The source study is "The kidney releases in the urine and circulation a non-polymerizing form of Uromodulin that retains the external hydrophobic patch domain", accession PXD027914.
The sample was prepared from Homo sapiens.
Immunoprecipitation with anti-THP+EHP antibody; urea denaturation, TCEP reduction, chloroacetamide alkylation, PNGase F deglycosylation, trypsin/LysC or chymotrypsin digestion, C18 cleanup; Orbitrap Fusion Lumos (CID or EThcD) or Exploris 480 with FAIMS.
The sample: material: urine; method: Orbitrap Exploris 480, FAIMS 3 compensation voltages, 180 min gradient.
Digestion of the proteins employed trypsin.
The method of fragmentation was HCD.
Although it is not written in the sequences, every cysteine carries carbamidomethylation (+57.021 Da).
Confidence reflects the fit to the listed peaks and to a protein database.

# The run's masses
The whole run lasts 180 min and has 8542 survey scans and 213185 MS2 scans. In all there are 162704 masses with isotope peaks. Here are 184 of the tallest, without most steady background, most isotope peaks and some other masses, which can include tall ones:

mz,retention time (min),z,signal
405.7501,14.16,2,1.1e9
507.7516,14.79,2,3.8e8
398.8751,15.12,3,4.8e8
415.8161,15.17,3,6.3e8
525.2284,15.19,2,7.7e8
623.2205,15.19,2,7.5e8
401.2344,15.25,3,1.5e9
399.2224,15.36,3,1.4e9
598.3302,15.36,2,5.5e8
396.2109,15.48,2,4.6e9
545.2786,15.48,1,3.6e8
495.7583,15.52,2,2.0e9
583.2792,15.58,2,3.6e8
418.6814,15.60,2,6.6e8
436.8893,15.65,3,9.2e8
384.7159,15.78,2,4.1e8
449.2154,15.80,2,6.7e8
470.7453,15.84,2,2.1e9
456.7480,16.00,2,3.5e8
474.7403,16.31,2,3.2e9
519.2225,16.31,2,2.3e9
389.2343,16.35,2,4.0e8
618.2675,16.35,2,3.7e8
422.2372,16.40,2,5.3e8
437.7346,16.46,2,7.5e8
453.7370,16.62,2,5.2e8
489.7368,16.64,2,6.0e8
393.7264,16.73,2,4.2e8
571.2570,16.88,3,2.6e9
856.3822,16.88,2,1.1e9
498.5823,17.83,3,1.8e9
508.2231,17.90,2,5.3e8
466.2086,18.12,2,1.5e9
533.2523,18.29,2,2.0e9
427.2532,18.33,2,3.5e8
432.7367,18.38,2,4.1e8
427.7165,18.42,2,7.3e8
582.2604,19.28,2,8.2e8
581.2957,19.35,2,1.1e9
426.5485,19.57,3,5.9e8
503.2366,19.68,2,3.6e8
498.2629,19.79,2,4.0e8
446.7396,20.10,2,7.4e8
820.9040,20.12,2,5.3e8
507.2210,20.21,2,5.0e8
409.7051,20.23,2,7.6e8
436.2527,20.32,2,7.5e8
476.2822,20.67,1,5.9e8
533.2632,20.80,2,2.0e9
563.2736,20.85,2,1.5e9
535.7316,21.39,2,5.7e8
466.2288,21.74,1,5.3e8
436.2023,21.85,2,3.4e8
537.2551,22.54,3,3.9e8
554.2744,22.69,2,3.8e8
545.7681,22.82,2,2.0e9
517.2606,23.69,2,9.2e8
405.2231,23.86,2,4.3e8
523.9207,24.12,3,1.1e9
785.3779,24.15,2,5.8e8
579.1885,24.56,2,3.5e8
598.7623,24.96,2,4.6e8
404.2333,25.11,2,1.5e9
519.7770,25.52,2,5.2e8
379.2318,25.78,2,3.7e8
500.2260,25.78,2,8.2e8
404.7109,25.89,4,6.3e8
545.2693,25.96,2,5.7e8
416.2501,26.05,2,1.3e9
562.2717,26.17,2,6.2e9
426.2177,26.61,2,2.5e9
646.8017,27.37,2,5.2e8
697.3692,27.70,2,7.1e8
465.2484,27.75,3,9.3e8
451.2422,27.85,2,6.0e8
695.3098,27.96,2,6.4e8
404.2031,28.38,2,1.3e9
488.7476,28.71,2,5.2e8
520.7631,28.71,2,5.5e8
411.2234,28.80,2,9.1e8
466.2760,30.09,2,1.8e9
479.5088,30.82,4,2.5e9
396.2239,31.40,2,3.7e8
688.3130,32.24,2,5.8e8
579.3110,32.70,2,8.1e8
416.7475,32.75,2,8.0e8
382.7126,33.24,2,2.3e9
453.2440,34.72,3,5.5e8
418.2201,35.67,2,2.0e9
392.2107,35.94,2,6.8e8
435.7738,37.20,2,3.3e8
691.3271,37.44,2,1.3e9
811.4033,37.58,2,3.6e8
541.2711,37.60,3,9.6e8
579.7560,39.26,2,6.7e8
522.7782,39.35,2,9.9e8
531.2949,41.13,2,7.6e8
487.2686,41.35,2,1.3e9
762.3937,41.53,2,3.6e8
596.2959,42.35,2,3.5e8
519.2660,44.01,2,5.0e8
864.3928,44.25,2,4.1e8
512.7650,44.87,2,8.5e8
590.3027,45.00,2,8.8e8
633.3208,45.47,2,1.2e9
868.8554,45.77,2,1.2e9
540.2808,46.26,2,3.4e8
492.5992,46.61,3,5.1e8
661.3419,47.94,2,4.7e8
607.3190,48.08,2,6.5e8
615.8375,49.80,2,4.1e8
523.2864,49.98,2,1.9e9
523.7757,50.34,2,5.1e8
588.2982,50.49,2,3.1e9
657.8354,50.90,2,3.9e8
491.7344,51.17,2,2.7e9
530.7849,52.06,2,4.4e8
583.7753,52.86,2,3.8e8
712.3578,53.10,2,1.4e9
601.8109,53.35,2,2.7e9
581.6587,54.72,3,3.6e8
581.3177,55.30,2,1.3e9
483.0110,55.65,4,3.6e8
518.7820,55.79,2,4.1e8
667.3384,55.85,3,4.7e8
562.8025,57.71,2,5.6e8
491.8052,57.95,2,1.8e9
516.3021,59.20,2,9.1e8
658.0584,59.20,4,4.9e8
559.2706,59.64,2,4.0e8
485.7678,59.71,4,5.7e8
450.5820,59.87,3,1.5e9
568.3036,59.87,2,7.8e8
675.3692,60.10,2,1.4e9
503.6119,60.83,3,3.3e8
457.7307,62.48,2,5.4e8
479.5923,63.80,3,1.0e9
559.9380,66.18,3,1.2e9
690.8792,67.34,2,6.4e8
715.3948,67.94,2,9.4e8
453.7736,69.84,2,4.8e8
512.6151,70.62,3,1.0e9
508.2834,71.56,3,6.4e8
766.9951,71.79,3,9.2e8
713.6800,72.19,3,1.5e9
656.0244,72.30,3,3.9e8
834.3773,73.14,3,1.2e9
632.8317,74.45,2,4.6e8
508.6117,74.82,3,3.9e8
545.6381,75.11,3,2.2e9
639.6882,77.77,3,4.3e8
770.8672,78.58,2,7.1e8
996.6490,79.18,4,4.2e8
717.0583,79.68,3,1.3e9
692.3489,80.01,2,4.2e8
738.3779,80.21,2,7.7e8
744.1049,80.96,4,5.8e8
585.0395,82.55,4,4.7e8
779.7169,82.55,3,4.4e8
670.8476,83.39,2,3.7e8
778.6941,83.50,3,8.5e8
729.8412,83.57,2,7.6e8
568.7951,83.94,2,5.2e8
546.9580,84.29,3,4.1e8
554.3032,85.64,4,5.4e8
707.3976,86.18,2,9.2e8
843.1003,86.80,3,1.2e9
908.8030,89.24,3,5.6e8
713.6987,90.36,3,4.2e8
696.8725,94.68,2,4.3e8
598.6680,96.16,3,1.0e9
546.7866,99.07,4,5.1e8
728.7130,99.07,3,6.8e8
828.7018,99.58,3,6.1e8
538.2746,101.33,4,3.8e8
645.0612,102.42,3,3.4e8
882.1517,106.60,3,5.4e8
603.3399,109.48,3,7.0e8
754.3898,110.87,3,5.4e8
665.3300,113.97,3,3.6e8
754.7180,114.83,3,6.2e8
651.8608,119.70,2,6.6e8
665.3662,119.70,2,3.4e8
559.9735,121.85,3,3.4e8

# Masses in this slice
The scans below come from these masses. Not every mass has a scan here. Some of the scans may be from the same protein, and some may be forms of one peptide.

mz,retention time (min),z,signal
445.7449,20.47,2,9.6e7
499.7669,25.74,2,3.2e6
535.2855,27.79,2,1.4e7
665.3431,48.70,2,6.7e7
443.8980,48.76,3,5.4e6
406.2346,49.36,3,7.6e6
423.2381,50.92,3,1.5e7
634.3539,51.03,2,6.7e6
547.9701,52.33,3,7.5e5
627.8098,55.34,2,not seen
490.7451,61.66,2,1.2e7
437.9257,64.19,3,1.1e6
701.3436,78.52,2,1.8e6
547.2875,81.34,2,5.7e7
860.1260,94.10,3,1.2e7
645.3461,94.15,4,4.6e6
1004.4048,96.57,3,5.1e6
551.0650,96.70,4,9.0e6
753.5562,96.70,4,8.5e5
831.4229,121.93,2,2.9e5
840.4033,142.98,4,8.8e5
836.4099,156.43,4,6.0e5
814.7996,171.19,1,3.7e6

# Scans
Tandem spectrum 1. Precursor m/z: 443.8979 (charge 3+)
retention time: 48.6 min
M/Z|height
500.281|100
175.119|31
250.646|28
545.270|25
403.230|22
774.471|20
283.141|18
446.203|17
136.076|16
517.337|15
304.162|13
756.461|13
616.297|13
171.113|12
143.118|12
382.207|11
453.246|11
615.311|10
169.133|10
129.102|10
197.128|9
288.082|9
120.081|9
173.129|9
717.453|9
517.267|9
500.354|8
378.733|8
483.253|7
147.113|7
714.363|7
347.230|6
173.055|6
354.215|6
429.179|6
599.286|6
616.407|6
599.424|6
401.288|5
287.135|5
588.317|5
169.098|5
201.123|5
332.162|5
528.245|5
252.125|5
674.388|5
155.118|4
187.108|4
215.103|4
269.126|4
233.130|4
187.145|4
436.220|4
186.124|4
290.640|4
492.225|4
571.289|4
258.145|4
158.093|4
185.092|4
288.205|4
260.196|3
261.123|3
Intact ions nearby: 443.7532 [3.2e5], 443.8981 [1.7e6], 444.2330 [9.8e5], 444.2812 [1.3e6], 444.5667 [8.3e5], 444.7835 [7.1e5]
Identified fragments: 175.119 (y1); 304.162 (y2); 403.230 (y3); 500.281 (y4); 250.646 (y4(2+)); 615.311 (y5); 261.123 (b2); 332.162 (b3); 446.203 (b4); 545.270 (b5); 158.093 (y1-NH3); 287.135 (y2-NH3); 483.253 (y4-NH3); 429.179 (b4-NH3); 528.245 (b5-NH3); 599.286 (b6-NH3); 233.130 (a2); 143.118 (VA-CO internal); 169.098 (PA internal); 169.133 (PV-CO internal); 171.113 (VA internal); 187.108 (VD-CO internal); 197.128 (PV internal); 215.103 (VD internal); 283.141 (PAN internal); 382.207 (PANV internal); 453.246 (PANVA internal); 136.076 (imm. Y)
Suggested sequence: YPANVAVDPVER 99%

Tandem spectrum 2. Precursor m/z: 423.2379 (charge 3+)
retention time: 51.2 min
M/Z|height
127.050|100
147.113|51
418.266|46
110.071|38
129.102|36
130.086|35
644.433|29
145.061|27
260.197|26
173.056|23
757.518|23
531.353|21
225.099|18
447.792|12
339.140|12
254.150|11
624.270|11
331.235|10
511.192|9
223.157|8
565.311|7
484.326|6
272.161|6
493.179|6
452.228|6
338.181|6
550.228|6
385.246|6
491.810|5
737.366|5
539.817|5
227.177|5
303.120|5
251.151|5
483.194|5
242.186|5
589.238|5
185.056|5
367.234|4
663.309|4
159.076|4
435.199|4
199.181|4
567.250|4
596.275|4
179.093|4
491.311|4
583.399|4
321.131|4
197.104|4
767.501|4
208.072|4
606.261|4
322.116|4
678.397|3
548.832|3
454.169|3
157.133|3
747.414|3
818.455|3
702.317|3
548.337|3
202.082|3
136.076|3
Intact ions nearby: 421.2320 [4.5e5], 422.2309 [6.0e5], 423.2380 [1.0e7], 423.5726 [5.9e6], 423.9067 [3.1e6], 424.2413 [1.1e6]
Identified fragments: 147.113 (y1); 260.197 (y2); 331.235 (y3); 418.266 (y4); 531.353 (y5); 644.433 (y6); 757.518 (y7); 447.792 (y8(2+)); 491.311 (y9(2+)); 548.337 (y10(2+)); 173.056 (b2); 511.192 (b5); 624.270 (b6); 737.366 (b7); 129.102 (y1-H2O); 130.086 (y1-NH3); 242.186 (y2-H2O); 539.817 (y10-NH3(2+)); 493.179 (b5-H2O); 606.261 (b6-H2O); 145.061 (a2); 483.194 (a5); 596.275 (a6); 159.076 (SA internal); 197.104 (SH-CO internal); 199.181 (IL-CO internal); 202.082 (NS internal); 223.157 (HI-CO internal); 225.099 (SH internal); 227.177 (IL internal); 251.151 (HI internal); 254.150 (LSA-H2O internal); 272.161 (LSA internal); 321.131 (NSH-H2O internal); 338.181 (SHI internal); 339.140 (NSH internal); 385.246 (LLSA internal); 452.228 (NSHI internal); 454.169 (N[Deamidated]NSH internal); 110.071 (imm. H)
Suggested sequence: GN[Deamidated]NSHILLSALK 95%

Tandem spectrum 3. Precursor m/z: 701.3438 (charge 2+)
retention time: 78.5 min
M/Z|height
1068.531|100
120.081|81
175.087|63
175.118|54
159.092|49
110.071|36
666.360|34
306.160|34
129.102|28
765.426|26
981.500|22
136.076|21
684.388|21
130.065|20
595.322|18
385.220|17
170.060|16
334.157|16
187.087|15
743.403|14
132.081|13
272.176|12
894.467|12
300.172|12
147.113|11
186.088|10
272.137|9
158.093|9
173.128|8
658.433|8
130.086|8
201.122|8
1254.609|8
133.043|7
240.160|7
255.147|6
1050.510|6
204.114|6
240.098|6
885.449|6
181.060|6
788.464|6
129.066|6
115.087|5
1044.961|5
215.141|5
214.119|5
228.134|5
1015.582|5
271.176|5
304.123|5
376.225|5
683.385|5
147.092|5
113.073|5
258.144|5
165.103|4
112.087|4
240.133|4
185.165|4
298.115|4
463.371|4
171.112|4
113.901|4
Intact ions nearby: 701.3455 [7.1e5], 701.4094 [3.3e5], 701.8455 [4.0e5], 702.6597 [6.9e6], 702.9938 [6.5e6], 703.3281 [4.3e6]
Identified fragments: 175.118 (y1); 595.322 (y5); 666.360 (y6); 765.426 (y7); 894.467 (y8); 981.500 (y9); 1068.531 (y10); 1254.609 (y11); 334.157 (b2); 158.093 (y1-NH3); 306.160 (a2); 129.066 (AG internal); 171.112 (VA internal); 173.128 (SL-CO internal); 201.122 (SL internal); 228.134 (VAG internal); 240.133 (GSL-H2O internal); 258.144 (GSL internal); 112.087 (imm. R-NH3); 120.081 (imm. F); 136.076 (imm. Y); 159.092 (imm. W)
Suggested sequence: FWSSEVAGSLYR 99%

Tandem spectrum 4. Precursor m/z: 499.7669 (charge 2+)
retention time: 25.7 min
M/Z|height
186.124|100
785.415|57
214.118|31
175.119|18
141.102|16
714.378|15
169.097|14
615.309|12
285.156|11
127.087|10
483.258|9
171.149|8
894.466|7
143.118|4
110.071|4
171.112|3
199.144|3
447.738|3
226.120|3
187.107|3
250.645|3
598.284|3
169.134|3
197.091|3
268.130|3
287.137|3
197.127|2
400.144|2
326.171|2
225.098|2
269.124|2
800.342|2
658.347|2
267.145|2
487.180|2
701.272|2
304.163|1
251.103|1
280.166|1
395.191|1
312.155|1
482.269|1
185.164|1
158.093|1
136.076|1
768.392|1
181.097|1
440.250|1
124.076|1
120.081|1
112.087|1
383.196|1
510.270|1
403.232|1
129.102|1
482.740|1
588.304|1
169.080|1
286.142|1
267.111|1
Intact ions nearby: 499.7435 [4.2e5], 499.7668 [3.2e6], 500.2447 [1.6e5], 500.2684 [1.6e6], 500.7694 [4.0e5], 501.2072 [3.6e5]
Relative to scan 1, the neutral mass is about 331.15 Da lighter. The peaks in common include scan 1's y1, y2, y3, y4(2+) and y5. Shifted by that mass: scan 1's b5 to 214.118 (b2 here).
Identified fragments: 175.119 (y1); 304.163 (y2); 403.232 (y3); 250.645 (y4(2+)); 615.309 (y5); 714.378 (y6); 785.415 (y7); 214.118 (b2); 285.156 (b3); 158.093 (y1-NH3); 287.137 (y2-NH3); 482.269 (y4-H2O); 483.258 (y4-NH3); 598.284 (y5-NH3); 768.392 (y7-NH3); 197.091 (b2-NH3); 267.145 (b3-H2O); 268.130 (b3-NH3); 186.124 (a2); 143.118 (VA-CO internal); 169.134 (PV-CO internal); 171.112 (VA internal); 197.127 (PV internal); 286.142 (AVD internal); 312.155 (VDP internal); 326.171 (PVE internal); 112.087 (imm. R-NH3)
Suggested sequence: NVAVDPVER 99%

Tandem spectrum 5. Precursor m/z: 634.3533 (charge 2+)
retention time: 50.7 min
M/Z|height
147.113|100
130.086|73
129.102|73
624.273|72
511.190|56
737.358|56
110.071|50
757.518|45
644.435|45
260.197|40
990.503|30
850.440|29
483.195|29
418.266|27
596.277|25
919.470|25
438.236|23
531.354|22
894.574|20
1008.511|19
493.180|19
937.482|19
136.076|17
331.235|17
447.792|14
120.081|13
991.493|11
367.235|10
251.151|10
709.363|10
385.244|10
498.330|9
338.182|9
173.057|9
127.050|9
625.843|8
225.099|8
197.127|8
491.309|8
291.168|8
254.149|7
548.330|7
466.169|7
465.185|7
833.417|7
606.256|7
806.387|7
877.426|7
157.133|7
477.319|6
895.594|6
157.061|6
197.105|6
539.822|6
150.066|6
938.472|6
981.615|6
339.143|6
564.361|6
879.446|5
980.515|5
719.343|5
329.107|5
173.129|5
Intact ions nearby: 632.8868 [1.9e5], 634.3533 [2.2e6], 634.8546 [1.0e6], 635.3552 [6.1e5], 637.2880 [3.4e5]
The same neutral mass as scan 2, at another charge. Recurring here: that scan's y3, y4, y5, y6, y7, y8(2+), y9(2+) and y10(2+).
Identified fragments: 147.113 (y1); 260.197 (y2); 331.235 (y3); 418.266 (y4); 531.354 (y5); 644.435 (y6); 757.518 (y7); 894.574 (y8); 447.792 (y8(2+)); 981.615 (y9); 491.309 (y9(2+)); 548.330 (y10(2+)); 173.057 (b2); 511.190 (b5); 624.273 (b6); 737.358 (b7); 850.440 (b8); 937.482 (b9); 1008.511 (b10); 129.102 (y1-H2O); 130.086 (y1-NH3); 539.822 (y10-NH3(2+)); 493.180 (b5-H2O); 719.343 (b7-H2O); 833.417 (b8-NH3); 919.470 (b9-H2O); 990.503 (b10-H2O); 991.493 (b10-NH3); 483.195 (a5); 596.277 (a6); 709.363 (a7); 980.515 (a10); 625.843 (parent-NH3(2+)); 197.105 (SH-CO internal); 225.099 (SH internal); 251.151 (HI internal); 338.182 (SHI internal); 339.143 (NSH internal); 385.244 (LLSA internal); 477.319 (HILL internal); 110.071 (imm. H)
Suggested sequence: GN[Deamidated]NSHILLSALK 98%

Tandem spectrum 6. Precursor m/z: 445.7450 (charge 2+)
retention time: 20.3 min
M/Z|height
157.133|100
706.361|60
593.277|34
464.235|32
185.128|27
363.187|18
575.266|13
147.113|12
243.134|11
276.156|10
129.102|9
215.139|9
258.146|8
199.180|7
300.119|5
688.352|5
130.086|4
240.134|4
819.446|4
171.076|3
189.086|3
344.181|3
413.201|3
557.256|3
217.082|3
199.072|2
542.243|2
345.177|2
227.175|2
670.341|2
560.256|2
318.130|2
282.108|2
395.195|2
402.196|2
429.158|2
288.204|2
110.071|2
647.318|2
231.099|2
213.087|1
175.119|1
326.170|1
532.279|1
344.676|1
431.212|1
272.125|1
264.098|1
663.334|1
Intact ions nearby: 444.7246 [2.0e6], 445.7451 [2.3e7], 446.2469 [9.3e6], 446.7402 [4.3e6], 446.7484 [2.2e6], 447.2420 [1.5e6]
Identified fragments: 147.113 (y1); 276.156 (y2); 363.187 (y3); 464.235 (y4); 593.277 (y5); 706.361 (y6); 819.446 (y7); 185.128 (b2); 129.102 (y1-H2O); 130.086 (y1-NH3); 258.146 (y2-H2O); 345.177 (y3-H2O); 575.266 (y5-H2O); 688.352 (y6-H2O); 344.676 (y6-H2O(2+)); 157.133 (a2); 171.076 (TS-H2O internal); 189.086 (TS internal); 199.072 (SE-H2O internal); 199.180 (LL-CO internal); 213.087 (ET-H2O internal); 215.139 (LE-CO internal); 217.082 (SE internal); 227.175 (LL internal); 231.099 (ET internal); 243.134 (LE internal); 300.119 (ETS-H2O internal); 318.130 (ETS internal); 326.170 (LET-H2O internal); 344.181 (LET internal); 431.212 (LETS internal)
Suggested sequence: ALLETSEK 99%

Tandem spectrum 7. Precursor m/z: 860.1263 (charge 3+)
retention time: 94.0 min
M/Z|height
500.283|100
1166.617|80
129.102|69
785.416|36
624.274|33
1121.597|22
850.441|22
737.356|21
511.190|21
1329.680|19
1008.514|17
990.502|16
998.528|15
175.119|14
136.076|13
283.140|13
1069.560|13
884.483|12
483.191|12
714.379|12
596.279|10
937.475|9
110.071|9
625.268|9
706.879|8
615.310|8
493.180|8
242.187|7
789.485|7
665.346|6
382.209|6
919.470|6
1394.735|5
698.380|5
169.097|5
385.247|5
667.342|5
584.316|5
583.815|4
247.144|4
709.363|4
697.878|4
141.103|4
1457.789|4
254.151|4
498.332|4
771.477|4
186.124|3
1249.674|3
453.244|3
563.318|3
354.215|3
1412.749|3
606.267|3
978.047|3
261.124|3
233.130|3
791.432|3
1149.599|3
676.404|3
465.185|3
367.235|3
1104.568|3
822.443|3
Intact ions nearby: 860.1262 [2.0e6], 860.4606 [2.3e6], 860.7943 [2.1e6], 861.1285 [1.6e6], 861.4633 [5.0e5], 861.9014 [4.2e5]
Compared with scan 5, the neutral mass is about 1310.67 Da heavier. The peaks in common include scan 5's b5, b6, b7, b8, b9 and b10.
Identified fragments: 175.119 (y1); 500.283 (y4); 615.310 (y5); 714.379 (y6); 785.416 (y7); 884.483 (y8); 998.528 (y9); 1069.560 (y10); 1166.617 (y11); 583.815 (y11(2+)); 1329.680 (y12); 665.346 (y12(2+)); 978.047 (y18(2+)); 511.190 (b5); 624.274 (b6); 737.356 (b7); 850.441 (b8); 937.475 (b9); 1008.514 (b10); 1121.597 (b11); 1412.749 (b13); 706.879 (b13(2+)); 1149.599 (y11-NH3); 493.180 (b5-H2O); 606.267 (b6-H2O); 919.470 (b9-H2O); 990.502 (b10-H2O); 1104.568 (b11-NH3); 1394.735 (b13-H2O); 697.878 (b13-H2O(2+)); 596.279 (a6); 709.363 (a7); 822.443 (a8); 141.103 (PA-CO internal); 169.097 (PA internal); 233.130 (YP-CO internal); 242.187 (LK internal); 261.124 (YP internal); 283.140 (PAN internal); 382.209 (PANV internal); 385.247 (LLSA internal); 453.244 (PANVA internal); 110.071 (imm. H); 136.076 (imm. Y); 584.316 (y11(2+)+i); 698.380 (b13-H2O(2+)+i)
Suggested sequence: GN[Deamidated]NSHILLSALKYPANVAVDPVER 55% / GNN[Deamidated]SHILLSALKYPANVAVDPVER 40%

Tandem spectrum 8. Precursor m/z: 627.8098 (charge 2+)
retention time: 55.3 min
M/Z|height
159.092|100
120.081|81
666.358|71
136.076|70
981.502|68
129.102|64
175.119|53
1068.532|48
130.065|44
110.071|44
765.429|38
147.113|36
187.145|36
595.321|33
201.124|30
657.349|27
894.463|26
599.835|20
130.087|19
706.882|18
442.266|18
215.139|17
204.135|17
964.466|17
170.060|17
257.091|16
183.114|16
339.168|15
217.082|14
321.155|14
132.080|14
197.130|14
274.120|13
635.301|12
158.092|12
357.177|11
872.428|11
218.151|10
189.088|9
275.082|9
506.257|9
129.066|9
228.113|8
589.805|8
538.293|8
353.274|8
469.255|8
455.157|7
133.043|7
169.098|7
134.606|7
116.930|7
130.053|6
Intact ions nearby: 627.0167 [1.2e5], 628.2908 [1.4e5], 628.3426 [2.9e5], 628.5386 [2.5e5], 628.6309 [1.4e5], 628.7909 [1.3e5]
Compared with scan 3, the neutral mass is about 147.07 Da lighter. The peaks in common include that scan's y1, y5, y6, y7, y8, y9 and y10.
Identified fragments: 175.119 (y1); 538.293 (y4); 595.321 (y5); 666.358 (y6); 765.429 (y7); 894.463 (y8); 981.502 (y9); 1068.532 (y10); 274.120 (b2); 158.092 (y1-NH3); 321.155 (y2-NH3); 964.466 (y9-NH3); 129.066 (AG internal); 183.114 (SL-H2O internal); 189.088 (SE-CO internal); 201.124 (SL internal); 217.082 (SE internal); 357.177 (EVAG internal); 136.076 (imm. Y); 159.092 (imm. W)
Suggested sequence: WSSEVAGSLYR 99%

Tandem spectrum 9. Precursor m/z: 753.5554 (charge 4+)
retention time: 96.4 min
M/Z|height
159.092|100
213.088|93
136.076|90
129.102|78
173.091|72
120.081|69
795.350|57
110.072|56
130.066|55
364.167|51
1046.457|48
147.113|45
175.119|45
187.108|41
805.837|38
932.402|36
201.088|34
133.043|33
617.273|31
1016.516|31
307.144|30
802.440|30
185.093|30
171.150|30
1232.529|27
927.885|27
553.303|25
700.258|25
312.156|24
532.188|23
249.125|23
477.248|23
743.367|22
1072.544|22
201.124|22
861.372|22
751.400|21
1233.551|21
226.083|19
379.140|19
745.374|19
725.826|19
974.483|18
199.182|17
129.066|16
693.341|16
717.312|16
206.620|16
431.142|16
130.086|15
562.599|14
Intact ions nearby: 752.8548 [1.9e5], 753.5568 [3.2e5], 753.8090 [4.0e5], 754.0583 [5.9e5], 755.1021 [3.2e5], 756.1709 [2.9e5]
Identified fragments: 147.113 (y1); 307.144 (y2); 364.167 (y3); 477.248 (y4); 795.350 (y7); 932.402 (y8); 1046.457 (y9); 1232.529 (y10); 725.826 (y12(2+)); 805.837 (y13(2+)); 201.088 (b2); 431.142 (b4); 532.188 (b5); 129.102 (y1-H2O); 130.086 (y1-NH3); 717.312 (y12-NH3(2+)); 700.258 (b6-H2O); 173.091 (a2); 185.093 (PD-CO internal); 213.088 (PD internal); 312.156 (PDV internal); 110.072 (imm. H); 120.081 (imm. F); 133.043 (imm. C(cam)); 159.092 (imm. W)
Suggested sequence: AEDDTWEPDVNECAFWNHGCTLGCK 99%

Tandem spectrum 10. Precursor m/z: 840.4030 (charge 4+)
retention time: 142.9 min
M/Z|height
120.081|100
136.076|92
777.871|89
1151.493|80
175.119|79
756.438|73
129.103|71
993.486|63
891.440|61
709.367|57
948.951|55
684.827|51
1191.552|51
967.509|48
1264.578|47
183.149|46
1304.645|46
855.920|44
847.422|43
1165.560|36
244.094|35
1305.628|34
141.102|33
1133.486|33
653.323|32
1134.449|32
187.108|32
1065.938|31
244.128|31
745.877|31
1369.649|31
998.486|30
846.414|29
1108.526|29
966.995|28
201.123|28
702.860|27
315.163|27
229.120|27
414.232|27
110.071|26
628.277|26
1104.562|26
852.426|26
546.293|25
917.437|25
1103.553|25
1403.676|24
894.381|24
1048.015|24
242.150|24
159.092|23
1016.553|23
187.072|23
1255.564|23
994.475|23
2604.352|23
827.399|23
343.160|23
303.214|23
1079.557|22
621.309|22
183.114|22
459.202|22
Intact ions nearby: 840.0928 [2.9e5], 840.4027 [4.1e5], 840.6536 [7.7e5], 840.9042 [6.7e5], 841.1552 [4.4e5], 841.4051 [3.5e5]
Identified fragments: 175.119 (y1); 303.214 (y2); 546.293 (y4); 709.367 (y5); 846.414 (y6); 993.486 (y7); 1108.526 (y8); 1255.564 (y9); 628.277 (y9(2+)); 684.827 (y10(2+)); 777.871 (y12(2+)); 827.399 (y13(2+)); 855.920 (y14(2+)); 891.440 (y15(2+)); 948.951 (y16(2+)); 998.486 (y17(2+)); 1048.015 (y18(2+)); 1104.562 (y19(2+)); 229.120 (b2); 459.202 (b4); 894.381 (b8); 1151.493 (b10); 1264.578 (b11); 1191.552 (y9-CH4SO); 1304.645 (y10-CH4SO); 745.877 (y12-CH4SO(2+)); 1305.628 (y22-H2O(2+)); 1133.486 (b10-H2O); 1134.449 (b10-NH3); 201.123 (a2); 187.072 (EG internal); 187.108 (VS internal); 242.150 (QL internal); 244.094 (NE internal); 244.128 (GVS internal); 343.160 (VDAG internal); 110.071 (imm. H); 120.081 (imm. F); 136.076 (imm. Y)
Suggested sequence: IDTEGTNYEQLVVDAGVSVIM[Oxidation]DFHYNEKR 99%

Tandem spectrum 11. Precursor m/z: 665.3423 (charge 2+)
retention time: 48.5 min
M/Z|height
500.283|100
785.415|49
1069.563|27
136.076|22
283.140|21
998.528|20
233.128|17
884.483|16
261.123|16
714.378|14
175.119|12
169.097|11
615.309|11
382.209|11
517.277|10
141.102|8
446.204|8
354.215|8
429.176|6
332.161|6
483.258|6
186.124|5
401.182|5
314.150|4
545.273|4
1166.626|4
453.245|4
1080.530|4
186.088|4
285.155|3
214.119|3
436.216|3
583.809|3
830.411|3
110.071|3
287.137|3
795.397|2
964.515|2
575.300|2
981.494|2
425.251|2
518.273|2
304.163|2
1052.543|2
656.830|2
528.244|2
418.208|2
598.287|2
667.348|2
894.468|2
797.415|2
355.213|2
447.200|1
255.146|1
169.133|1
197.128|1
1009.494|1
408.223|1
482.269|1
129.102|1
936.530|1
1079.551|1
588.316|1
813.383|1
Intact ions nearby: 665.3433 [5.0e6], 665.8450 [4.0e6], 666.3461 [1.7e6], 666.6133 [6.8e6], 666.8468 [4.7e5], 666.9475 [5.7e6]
Same neutral mass as scan 1, at another charge and at about the same time. The peaks in common include scan 1's b2, b3, b4, b5, y1, y2, y4 and y5.
Identified fragments: 175.119 (y1); 304.163 (y2); 500.283 (y4); 615.309 (y5); 714.378 (y6); 785.415 (y7); 884.483 (y8); 998.528 (y9); 1069.563 (y10); 1166.626 (y11); 583.809 (y11(2+)); 261.123 (b2); 332.161 (b3); 446.204 (b4); 545.273 (b5); 830.411 (b8); 287.137 (y2-NH3); 482.269 (y4-H2O); 483.258 (y4-NH3); 981.494 (y9-NH3); 1052.543 (y10-NH3); 575.300 (y11-NH3(2+)); 314.150 (b3-H2O); 429.176 (b4-NH3); 528.244 (b5-NH3); 813.383 (b8-NH3); 1009.494 (b10-NH3); 233.128 (a2); 418.208 (a4); 517.277 (a5); 656.830 (parent-NH3(2+)); 141.102 (PA-CO internal); 169.097 (PA internal); 169.133 (PV-CO internal); 186.088 (AN internal); 186.124 (NV-CO internal); 197.128 (PV internal); 214.119 (NV internal); 283.140 (PAN internal); 285.155 (ANV internal); 382.209 (PANV internal); 453.245 (PANVA internal); 136.076 (imm. Y)
Suggested sequence: YPANVAVDPVER 99%

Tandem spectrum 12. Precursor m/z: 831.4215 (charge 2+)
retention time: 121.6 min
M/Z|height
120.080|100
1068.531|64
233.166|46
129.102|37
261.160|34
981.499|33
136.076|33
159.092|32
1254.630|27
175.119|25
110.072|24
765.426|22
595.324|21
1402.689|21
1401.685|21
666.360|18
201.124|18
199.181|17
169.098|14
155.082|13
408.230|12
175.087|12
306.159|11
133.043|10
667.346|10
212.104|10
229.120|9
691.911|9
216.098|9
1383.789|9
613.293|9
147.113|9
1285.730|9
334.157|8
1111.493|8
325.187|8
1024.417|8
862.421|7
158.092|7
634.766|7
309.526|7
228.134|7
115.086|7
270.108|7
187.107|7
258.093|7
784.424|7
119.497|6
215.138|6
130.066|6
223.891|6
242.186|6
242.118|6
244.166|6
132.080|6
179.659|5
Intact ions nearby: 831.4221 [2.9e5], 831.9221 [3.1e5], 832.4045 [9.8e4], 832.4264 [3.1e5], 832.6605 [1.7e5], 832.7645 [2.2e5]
Against scan 3, the neutral mass is about 260.16 Da heavier. The peaks in common include that scan's y1, y5, y6, y7, y9, y10 and y11.
Identified fragments: 175.119 (y1); 595.324 (y5); 666.360 (y6); 765.426 (y7); 981.499 (y9); 1068.531 (y10); 1254.630 (y11); 1401.685 (y12); 261.160 (b2); 408.230 (b3); 158.092 (y1-NH3); 233.166 (a2); 201.124 (SL internal); 216.098 (AGS internal); 228.134 (VAG internal); 229.120 (EV internal); 306.159 (FW-CO internal); 334.157 (FW internal); 120.080 (imm. F); 136.076 (imm. Y); 159.092 (imm. W); 1402.689 (y12+i)
Suggested sequence: FIFWSSEVAGSLYR 99%

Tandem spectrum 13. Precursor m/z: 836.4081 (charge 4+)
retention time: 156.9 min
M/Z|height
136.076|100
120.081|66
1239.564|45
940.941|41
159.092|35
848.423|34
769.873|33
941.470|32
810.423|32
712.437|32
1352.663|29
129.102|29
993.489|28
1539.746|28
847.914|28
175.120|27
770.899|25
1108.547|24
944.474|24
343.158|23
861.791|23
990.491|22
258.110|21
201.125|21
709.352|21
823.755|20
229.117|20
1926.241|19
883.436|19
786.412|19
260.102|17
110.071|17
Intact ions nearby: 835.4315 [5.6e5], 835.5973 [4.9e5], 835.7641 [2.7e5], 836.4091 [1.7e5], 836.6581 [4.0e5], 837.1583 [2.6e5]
Against scan 10, this peptide measures about 15.98 Da lighter. Shared peaks include scan 10's b2, y1, y5 and y7. Shifted by that mass, divided by the ion's charge: scan 10's y9 to 1239.564, y12(2+) to 769.873, y14(2+) to 847.914, y15(2+) to 883.436, y16(2+) to 940.941.
Identified fragments: 175.120 (y1); 709.352 (y5); 993.489 (y7); 1239.564 (y9); 1352.663 (y10); 769.873 (y12(2+)); 847.914 (y14(2+)); 883.436 (y15(2+)); 940.941 (y16(2+)); 990.491 (y17(2+)); 229.117 (b2); 201.125 (a2); 258.110 (EQ internal); 343.158 (VDAG internal); 110.071 (imm. H); 120.081 (imm. F); 136.076 (imm. Y); 848.423 (y14(2+)+i)
Suggested sequence: IDTEGTNYEQLVVDAGVSVIMDFHYNEKR 90%

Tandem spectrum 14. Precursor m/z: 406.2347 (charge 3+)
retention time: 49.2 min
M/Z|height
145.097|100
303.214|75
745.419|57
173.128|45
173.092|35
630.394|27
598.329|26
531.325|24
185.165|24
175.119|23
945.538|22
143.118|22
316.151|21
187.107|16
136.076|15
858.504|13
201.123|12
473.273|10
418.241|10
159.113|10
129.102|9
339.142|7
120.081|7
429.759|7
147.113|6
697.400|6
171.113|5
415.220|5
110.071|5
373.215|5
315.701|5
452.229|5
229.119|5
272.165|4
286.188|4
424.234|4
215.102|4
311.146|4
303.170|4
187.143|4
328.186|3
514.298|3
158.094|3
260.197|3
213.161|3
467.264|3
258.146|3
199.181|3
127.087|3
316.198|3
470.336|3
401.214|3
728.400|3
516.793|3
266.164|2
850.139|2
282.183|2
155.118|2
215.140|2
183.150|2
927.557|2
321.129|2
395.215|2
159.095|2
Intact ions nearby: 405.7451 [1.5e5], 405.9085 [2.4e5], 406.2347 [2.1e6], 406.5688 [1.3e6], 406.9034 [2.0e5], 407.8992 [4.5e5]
Identified fragments: 175.119 (y1); 303.214 (y2); 418.241 (y3); 531.325 (y4); 266.164 (y4(2+)); 630.394 (y5); 315.701 (y5(2+)); 745.419 (y6); 373.215 (y6(2+)); 858.504 (y7); 429.759 (y7(2+)); 945.538 (y8); 473.273 (y8(2+)); 173.092 (b2); 158.094 (y1-NH3); 286.188 (y2-NH3); 401.214 (y3-NH3); 514.298 (y4-NH3); 728.400 (y6-NH3); 145.097 (a2); 143.118 (AV-CO internal); 159.113 (VS-CO internal); 171.113 (AV internal); 173.128 (SL-CO internal); 185.165 (VL-CO internal); 187.107 (VS internal); 201.123 (SL internal); 213.161 (VL internal); 215.102 (DV internal); 229.119 (LD internal); 258.146 (AVS internal); 316.151 (SLD internal); 328.186 (LDV internal); 415.220 (VSLD internal)
Suggested sequence: TAVSLDVLDKR 99%

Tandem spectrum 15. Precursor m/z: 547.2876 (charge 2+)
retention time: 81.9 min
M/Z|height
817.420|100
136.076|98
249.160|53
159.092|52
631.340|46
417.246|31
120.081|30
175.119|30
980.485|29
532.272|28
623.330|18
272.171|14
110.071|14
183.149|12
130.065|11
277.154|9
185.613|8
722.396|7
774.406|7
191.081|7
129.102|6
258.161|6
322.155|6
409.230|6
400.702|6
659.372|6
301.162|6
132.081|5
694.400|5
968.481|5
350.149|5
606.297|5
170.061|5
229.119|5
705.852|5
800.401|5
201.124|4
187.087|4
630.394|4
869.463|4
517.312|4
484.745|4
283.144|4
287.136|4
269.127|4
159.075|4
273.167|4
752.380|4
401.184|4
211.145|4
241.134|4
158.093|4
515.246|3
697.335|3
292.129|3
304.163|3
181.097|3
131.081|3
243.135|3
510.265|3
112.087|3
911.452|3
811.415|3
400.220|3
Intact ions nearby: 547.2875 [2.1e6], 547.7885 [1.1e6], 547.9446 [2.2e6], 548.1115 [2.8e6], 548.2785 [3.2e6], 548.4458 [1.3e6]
Identified fragments: 175.119 (y1); 304.163 (y2); 417.246 (y3); 532.272 (y4); 631.340 (y5); 817.420 (y6); 980.485 (y7); 277.154 (b2); 158.093 (y1-NH3); 287.136 (y2-NH3); 400.220 (y3-NH3); 515.246 (y4-NH3); 800.401 (y6-NH3); 400.702 (y6-NH3(2+)); 249.160 (a2); 201.124 (DL-CO internal); 229.119 (DL internal); 243.135 (LE internal); 322.155 (YW-CO internal); 350.149 (YW internal); 401.184 (WVD internal); 112.087 (imm. R-NH3); 136.076 (imm. Y); 159.092 (imm. W)
Suggested sequence: IYWVDLER 99%

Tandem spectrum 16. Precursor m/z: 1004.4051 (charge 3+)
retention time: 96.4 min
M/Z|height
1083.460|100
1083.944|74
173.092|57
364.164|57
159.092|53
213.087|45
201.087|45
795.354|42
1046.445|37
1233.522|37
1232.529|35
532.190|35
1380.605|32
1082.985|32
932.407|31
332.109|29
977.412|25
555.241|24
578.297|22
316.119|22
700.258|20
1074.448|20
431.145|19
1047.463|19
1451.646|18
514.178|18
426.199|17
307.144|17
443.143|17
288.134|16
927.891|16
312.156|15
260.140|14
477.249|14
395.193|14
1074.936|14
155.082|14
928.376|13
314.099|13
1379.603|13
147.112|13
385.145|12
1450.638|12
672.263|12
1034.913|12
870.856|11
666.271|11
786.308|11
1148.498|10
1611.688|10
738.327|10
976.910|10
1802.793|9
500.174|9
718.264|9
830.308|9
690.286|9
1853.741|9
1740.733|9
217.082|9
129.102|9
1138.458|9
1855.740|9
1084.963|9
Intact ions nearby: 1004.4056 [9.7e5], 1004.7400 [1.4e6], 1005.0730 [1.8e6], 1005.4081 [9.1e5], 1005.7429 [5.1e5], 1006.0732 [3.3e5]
The same neutral mass as scan 9, at another charge and at about the same time. Recurring here: scan 9's y1, y2, y3, y4, y7, y8, y9 and y10.
Identified fragments: 147.112 (y1); 307.144 (y2); 364.164 (y3); 477.249 (y4); 578.297 (y5); 738.327 (y6); 795.354 (y7); 932.407 (y8); 1046.445 (y9); 1232.529 (y10); 1379.603 (y11); 1450.638 (y12); 1853.741 (y15); 976.910 (y16(2+)); 201.087 (b2); 316.119 (b3); 431.145 (b4); 532.190 (b5); 718.264 (b6); 129.102 (y1-H2O); 1074.448 (y18-NH3(2+)); 1138.458 (y19-H2O(2+)); 514.178 (b5-H2O); 700.258 (b6-H2O); 173.092 (a2); 213.087 (PD internal); 217.082 (DT internal); 260.140 (TW-CO internal); 288.134 (TW internal); 312.156 (PDV internal); 314.099 (DDT-H2O internal); 332.109 (DDT internal); 426.199 (PDVN internal); 555.241 (PDVNE internal); 159.092 (imm. W); 1233.522 (y10+i); 1451.646 (y12+i)
Suggested sequence: AEDDTWEPDVNECAFWNHGCTLGCK 99%

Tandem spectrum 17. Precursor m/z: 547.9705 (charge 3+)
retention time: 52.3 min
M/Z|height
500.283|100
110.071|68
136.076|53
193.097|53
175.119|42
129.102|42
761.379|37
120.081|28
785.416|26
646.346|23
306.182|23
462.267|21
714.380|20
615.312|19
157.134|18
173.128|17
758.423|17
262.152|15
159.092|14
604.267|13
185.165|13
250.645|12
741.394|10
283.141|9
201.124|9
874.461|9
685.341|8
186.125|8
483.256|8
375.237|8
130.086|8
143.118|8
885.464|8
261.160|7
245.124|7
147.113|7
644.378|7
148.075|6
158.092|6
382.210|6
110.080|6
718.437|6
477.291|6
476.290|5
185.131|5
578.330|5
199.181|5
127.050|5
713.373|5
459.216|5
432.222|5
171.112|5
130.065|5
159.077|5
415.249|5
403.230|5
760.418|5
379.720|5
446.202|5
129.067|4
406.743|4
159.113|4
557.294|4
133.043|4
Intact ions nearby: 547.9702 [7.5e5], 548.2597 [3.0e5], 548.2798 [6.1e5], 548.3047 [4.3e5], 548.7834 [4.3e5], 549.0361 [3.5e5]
Against scan 1, the neutral mass is about 312.22 Da heavier. Shared peaks include scan 1's y1, y3, y4, y4(2+) and y5. Shifted by that mass: that scan's b3 to 644.378 (b6 here), b4 to 758.423 (b7 here).
Identified fragments: 175.119 (y1); 403.230 (y3); 500.283 (y4); 250.645 (y4(2+)); 615.312 (y5); 714.380 (y6); 785.416 (y7); 185.131 (b2); 476.290 (b4); 644.378 (b6); 758.423 (b7); 379.720 (b7(2+)); 158.092 (y1-NH3); 483.256 (y4-NH3); 741.394 (b7-NH3); 157.134 (a2); 283.141 (PAN internal); 382.210 (PANV internal); 446.202 (YPAN internal); 136.076 (imm. Y)
Suggested sequence: ALKYPANVAVDPVER 99%

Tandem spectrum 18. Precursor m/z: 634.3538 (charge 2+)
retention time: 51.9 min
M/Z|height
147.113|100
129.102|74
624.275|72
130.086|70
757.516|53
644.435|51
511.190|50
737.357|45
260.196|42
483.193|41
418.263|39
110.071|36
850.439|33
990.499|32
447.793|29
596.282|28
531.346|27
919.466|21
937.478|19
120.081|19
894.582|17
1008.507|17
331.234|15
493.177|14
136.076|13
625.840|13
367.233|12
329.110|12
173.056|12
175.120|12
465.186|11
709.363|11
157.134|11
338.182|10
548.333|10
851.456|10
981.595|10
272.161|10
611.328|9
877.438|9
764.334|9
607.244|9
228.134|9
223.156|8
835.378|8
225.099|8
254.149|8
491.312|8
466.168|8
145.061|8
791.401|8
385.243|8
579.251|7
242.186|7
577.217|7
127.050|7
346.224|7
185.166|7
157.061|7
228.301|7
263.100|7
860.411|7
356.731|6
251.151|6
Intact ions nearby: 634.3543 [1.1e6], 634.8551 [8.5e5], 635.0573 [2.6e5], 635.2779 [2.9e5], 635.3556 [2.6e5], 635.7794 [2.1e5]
The same precursor as scan 5. Recurring here: that scan's y5, y6, y7, y8, y8(2+), y9, y9(2+) and y10(2+).
Identified fragments: 147.113 (y1); 260.196 (y2); 331.234 (y3); 418.263 (y4); 531.346 (y5); 644.435 (y6); 757.516 (y7); 894.582 (y8); 447.793 (y8(2+)); 981.595 (y9); 491.312 (y9(2+)); 548.333 (y10(2+)); 173.056 (b2); 511.190 (b5); 624.275 (b6); 737.357 (b7); 850.439 (b8); 937.478 (b9); 1008.507 (b10); 129.102 (y1-H2O); 130.086 (y1-NH3); 242.186 (y2-H2O); 493.177 (b5-H2O); 607.244 (b6-NH3); 919.466 (b9-H2O); 990.499 (b10-H2O); 145.061 (a2); 483.193 (a5); 596.282 (a6); 709.363 (a7); 625.840 (parent-NH3(2+)); 223.156 (HI-CO internal); 225.099 (SH internal); 251.151 (HI internal); 254.149 (LSA-H2O internal); 272.161 (LSA internal); 338.182 (SHI internal); 385.243 (LLSA internal); 110.071 (imm. H)
Suggested sequence: GN[Deamidated]NSHILLSALK 98%

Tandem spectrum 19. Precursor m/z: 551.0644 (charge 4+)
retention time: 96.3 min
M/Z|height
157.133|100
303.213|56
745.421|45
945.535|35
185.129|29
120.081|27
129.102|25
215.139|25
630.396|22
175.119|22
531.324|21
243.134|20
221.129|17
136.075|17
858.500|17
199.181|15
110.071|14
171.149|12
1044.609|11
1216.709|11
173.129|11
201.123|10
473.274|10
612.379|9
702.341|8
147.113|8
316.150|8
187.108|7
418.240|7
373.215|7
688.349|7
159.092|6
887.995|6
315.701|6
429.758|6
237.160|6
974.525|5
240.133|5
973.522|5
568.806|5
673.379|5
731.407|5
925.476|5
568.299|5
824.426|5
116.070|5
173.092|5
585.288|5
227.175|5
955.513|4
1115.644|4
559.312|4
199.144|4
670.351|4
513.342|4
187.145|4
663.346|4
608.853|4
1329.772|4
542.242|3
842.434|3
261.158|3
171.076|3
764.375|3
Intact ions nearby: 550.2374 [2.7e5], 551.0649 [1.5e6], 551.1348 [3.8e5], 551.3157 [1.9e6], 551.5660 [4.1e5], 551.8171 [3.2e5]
Against scan 14, this peptide measures about 984.55 Da heavier. Shared peaks include scan 14's y5, y5(2+), y6, y6(2+), y7, y7(2+), y8 and y8(2+).
Identified fragments: 175.119 (y1); 303.213 (y2); 418.240 (y3); 531.324 (y4); 630.396 (y5); 315.701 (y5(2+)); 745.421 (y6); 373.215 (y6(2+)); 858.500 (y7); 429.758 (y7(2+)); 945.535 (y8); 473.274 (y8(2+)); 1044.609 (y9); 1115.644 (y10); 1216.709 (y11); 608.853 (y11(2+)); 1329.772 (y12); 887.995 (y16(2+)); 185.129 (b2); 612.379 (y5-H2O); 157.133 (a2); 173.092 (TA internal); 173.129 (SL-CO internal); 187.108 (VS internal); 187.145 (IT-CO internal); 199.181 (LL-CO internal); 201.123 (SL internal); 215.139 (IT internal); 227.175 (LL internal); 243.134 (LE internal); 316.150 (SLD internal)
Suggested sequence: ALLETSEKITAVSLDVLDKR 99%

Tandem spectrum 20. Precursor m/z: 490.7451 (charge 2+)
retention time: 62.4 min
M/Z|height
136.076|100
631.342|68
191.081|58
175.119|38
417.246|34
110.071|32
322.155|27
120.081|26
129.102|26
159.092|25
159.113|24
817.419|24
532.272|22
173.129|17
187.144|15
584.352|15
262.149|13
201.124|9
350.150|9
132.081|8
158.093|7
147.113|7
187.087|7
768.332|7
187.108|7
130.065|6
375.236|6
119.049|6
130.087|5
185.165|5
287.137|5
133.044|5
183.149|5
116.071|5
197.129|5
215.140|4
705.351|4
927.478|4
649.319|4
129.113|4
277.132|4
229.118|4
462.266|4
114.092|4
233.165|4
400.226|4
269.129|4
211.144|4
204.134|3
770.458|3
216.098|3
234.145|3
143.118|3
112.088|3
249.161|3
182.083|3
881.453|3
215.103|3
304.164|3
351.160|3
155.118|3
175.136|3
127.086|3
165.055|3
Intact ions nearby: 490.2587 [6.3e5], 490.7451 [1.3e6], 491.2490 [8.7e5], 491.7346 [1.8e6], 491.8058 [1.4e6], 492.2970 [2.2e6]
Against scan 15, this peptide measures about 113.09 Da lighter. Recurring here: scan 15's y1, y2, y3, y4, y5 and y6.
Identified fragments: 175.119 (y1); 304.164 (y2); 417.246 (y3); 532.272 (y4); 631.342 (y5); 817.419 (y6); 350.150 (b2); 158.093 (y1-NH3); 287.137 (y2-NH3); 322.155 (a2); 187.108 (VD-CO internal); 201.124 (DL-CO internal); 215.103 (VD internal); 229.118 (DL internal); 112.088 (imm. R-NH3); 129.113 (imm. R); 136.076 (imm. Y); 159.092 (imm. W)
Suggested sequence: YWVDLER 99%

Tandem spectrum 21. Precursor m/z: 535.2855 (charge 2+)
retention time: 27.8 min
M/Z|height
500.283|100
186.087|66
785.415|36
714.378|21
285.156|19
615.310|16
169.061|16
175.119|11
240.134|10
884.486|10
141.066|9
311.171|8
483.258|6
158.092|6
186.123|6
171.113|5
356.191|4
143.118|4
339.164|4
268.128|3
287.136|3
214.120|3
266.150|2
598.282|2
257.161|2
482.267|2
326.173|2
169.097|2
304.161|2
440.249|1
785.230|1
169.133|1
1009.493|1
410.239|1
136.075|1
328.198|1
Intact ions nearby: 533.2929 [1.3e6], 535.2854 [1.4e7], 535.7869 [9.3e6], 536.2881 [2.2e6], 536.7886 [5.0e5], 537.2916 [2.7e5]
Against scan 4, this peptide measures about 71.04 Da heavier. The peaks in common include that scan's y1, y2, y5, y6 and y7. Shifted by that mass: that scan's b2 to 285.156 (b3 here), b3 to 356.191 (b4 here).
Identified fragments: 175.119 (y1); 304.161 (y2); 500.283 (y4); 615.310 (y5); 714.378 (y6); 785.415 (y7); 884.486 (y8); 186.087 (b2); 285.156 (b3); 356.191 (b4); 287.136 (y2-NH3); 482.267 (y4-H2O); 483.258 (y4-NH3); 598.282 (y5-NH3); 169.061 (b2-NH3); 268.128 (b3-NH3); 339.164 (b4-NH3); 158.092 (a2); 257.161 (a3); 328.198 (a4); 143.118 (VA-CO internal); 171.113 (VA internal); 186.123 (NV-CO internal); 214.120 (NV internal); 326.173 (PVE internal)
Suggested sequence: ANVAVDPVER 99%

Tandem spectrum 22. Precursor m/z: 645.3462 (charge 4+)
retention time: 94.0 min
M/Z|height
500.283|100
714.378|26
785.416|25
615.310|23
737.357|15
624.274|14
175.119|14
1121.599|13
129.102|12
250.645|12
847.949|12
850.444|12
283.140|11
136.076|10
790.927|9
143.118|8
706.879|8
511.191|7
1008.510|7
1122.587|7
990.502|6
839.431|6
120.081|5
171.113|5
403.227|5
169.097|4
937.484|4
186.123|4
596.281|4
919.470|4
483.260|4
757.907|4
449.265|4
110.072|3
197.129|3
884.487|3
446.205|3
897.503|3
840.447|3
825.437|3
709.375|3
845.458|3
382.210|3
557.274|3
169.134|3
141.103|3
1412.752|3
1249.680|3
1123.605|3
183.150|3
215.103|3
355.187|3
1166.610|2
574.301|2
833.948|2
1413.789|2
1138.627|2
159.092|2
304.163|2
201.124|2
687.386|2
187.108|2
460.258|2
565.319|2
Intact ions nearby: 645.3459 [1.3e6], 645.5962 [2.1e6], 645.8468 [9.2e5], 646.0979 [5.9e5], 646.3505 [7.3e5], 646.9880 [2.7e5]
Relative to scan 18, the neutral mass is about 1310.66 Da heavier. Recurring here: scan 18's b5, b6, b7, b8, b9 and b10.
Identified fragments: 175.119 (y1); 304.163 (y2); 403.227 (y3); 500.283 (y4); 250.645 (y4(2+)); 615.310 (y5); 714.378 (y6); 785.416 (y7); 884.487 (y8); 1166.610 (y11); 511.191 (b5); 624.274 (b6); 737.357 (b7); 850.444 (b8); 937.484 (b9); 1008.510 (b10); 1121.599 (b11); 1249.680 (b12); 1412.752 (b13); 706.879 (b13(2+)); 790.927 (b15(2+)); 847.949 (b16(2+)); 483.260 (y4-NH3); 919.470 (b9-H2O); 990.502 (b10-H2O); 839.431 (b16-NH3(2+)); 596.281 (a6); 141.103 (PA-CO internal); 143.118 (VA-CO internal); 169.097 (PA internal); 169.134 (PV-CO internal); 171.113 (VA internal); 187.108 (VD-CO internal); 197.129 (PV internal); 201.124 (LS internal); 215.103 (VD internal); 283.140 (PAN internal); 382.210 (PANV internal); 446.205 (YPAN internal); 460.258 (KYPA internal); 110.072 (imm. H); 136.076 (imm. Y)
Suggested sequence: GN[Deamidated]NSHILLSALKYPANVAVDPVER 55% / GNN[Deamidated]SHILLSALKYPANVAVDPVER 45%

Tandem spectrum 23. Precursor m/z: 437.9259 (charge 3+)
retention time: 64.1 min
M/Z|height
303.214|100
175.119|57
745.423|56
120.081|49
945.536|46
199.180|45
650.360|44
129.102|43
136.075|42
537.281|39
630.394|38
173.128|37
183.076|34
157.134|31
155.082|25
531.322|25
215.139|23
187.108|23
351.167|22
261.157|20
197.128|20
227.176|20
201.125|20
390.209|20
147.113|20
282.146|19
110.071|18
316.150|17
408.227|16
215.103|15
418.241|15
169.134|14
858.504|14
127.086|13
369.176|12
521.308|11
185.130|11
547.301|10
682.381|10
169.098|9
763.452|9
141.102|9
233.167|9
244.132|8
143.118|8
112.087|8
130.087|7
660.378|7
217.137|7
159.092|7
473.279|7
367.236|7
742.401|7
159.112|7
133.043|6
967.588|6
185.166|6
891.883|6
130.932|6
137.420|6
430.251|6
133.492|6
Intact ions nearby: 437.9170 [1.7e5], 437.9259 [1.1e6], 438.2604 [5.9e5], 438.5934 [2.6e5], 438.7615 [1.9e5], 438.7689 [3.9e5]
Against scan 14, this peptide measures about 95.07 Da heavier. Recurring here: scan 14's y1, y2, y3, y4, y5, y6, y7 and y8.
Identified fragments: 175.119 (y1); 303.214 (y2); 418.241 (y3); 531.322 (y4); 630.394 (y5); 745.423 (y6); 858.504 (y7); 945.536 (y8); 197.128 (b2); 367.236 (b4); 682.381 (b7); 169.134 (a2); 316.150 (SLD internal); 112.087 (imm. R-NH3)
Suggested sequence: IT[Dehydrated]AVSLDVLDKR 65% / something unlisted 35%

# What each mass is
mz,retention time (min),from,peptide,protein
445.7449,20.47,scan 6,ALLETSEK,EGF
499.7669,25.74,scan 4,NVAVDPVER,EGF
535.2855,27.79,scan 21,ANVAVDPVER,EGF
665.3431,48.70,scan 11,YPANVAVDPVER,EGF
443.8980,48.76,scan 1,YPANVAVDPVER,EGF
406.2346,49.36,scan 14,TAVSLDVLDKR,EGF
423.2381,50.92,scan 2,GN[Deamidated]NSHILLSALK,EGF
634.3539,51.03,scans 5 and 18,GN[Deamidated]NSHILLSALK,EGF
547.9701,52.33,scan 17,ALKYPANVAVDPVER,EGF
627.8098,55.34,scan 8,WSSEVAGSLYR,EGF
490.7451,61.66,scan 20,YWVDLER,EGF
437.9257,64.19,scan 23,IT[Dehydrated]AVSLDVLDKR (uncertain),"EGF, if the peptide is right"
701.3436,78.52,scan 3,FWSSEVAGSLYR,EGF
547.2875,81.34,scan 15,IYWVDLER,EGF
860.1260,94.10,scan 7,GN[Deamidated]NSHILLSALKYPANVAVDPVER (site uncertain),EGF
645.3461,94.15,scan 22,GN[Deamidated]NSHILLSALKYPANVAVDPVER (site uncertain),EGF
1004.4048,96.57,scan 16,AEDDTWEPDVNECAFWNHGCTLGCK,a variant or close relative of EGF
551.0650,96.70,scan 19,ALLETSEKITAVSLDVLDKR,EGF
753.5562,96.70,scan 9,AEDDTWEPDVNECAFWNHGCTLGCK,a variant or close relative of EGF
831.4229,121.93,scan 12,FIFWSSEVAGSLYR,EGF
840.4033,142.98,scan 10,IDTEGTNYEQLVVDAGVSVIM[Oxidation]DFHYNEKR,EGF
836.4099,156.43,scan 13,IDTEGTNYEQLVVDAGVSVIMDFHYNEKR,EGF
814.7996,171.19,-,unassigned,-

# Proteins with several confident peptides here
- Scans 1, 2, 3, 4, 5, 6, 7, 8, 9, 10, 11, 12, 13, 14, 15, 16, 17, 18, 19, 20, 21 and 22: 16 peptides of Pro-epidermal growth factor (EGF, P01133) or of its close relatives. Scan 23 may belong here too.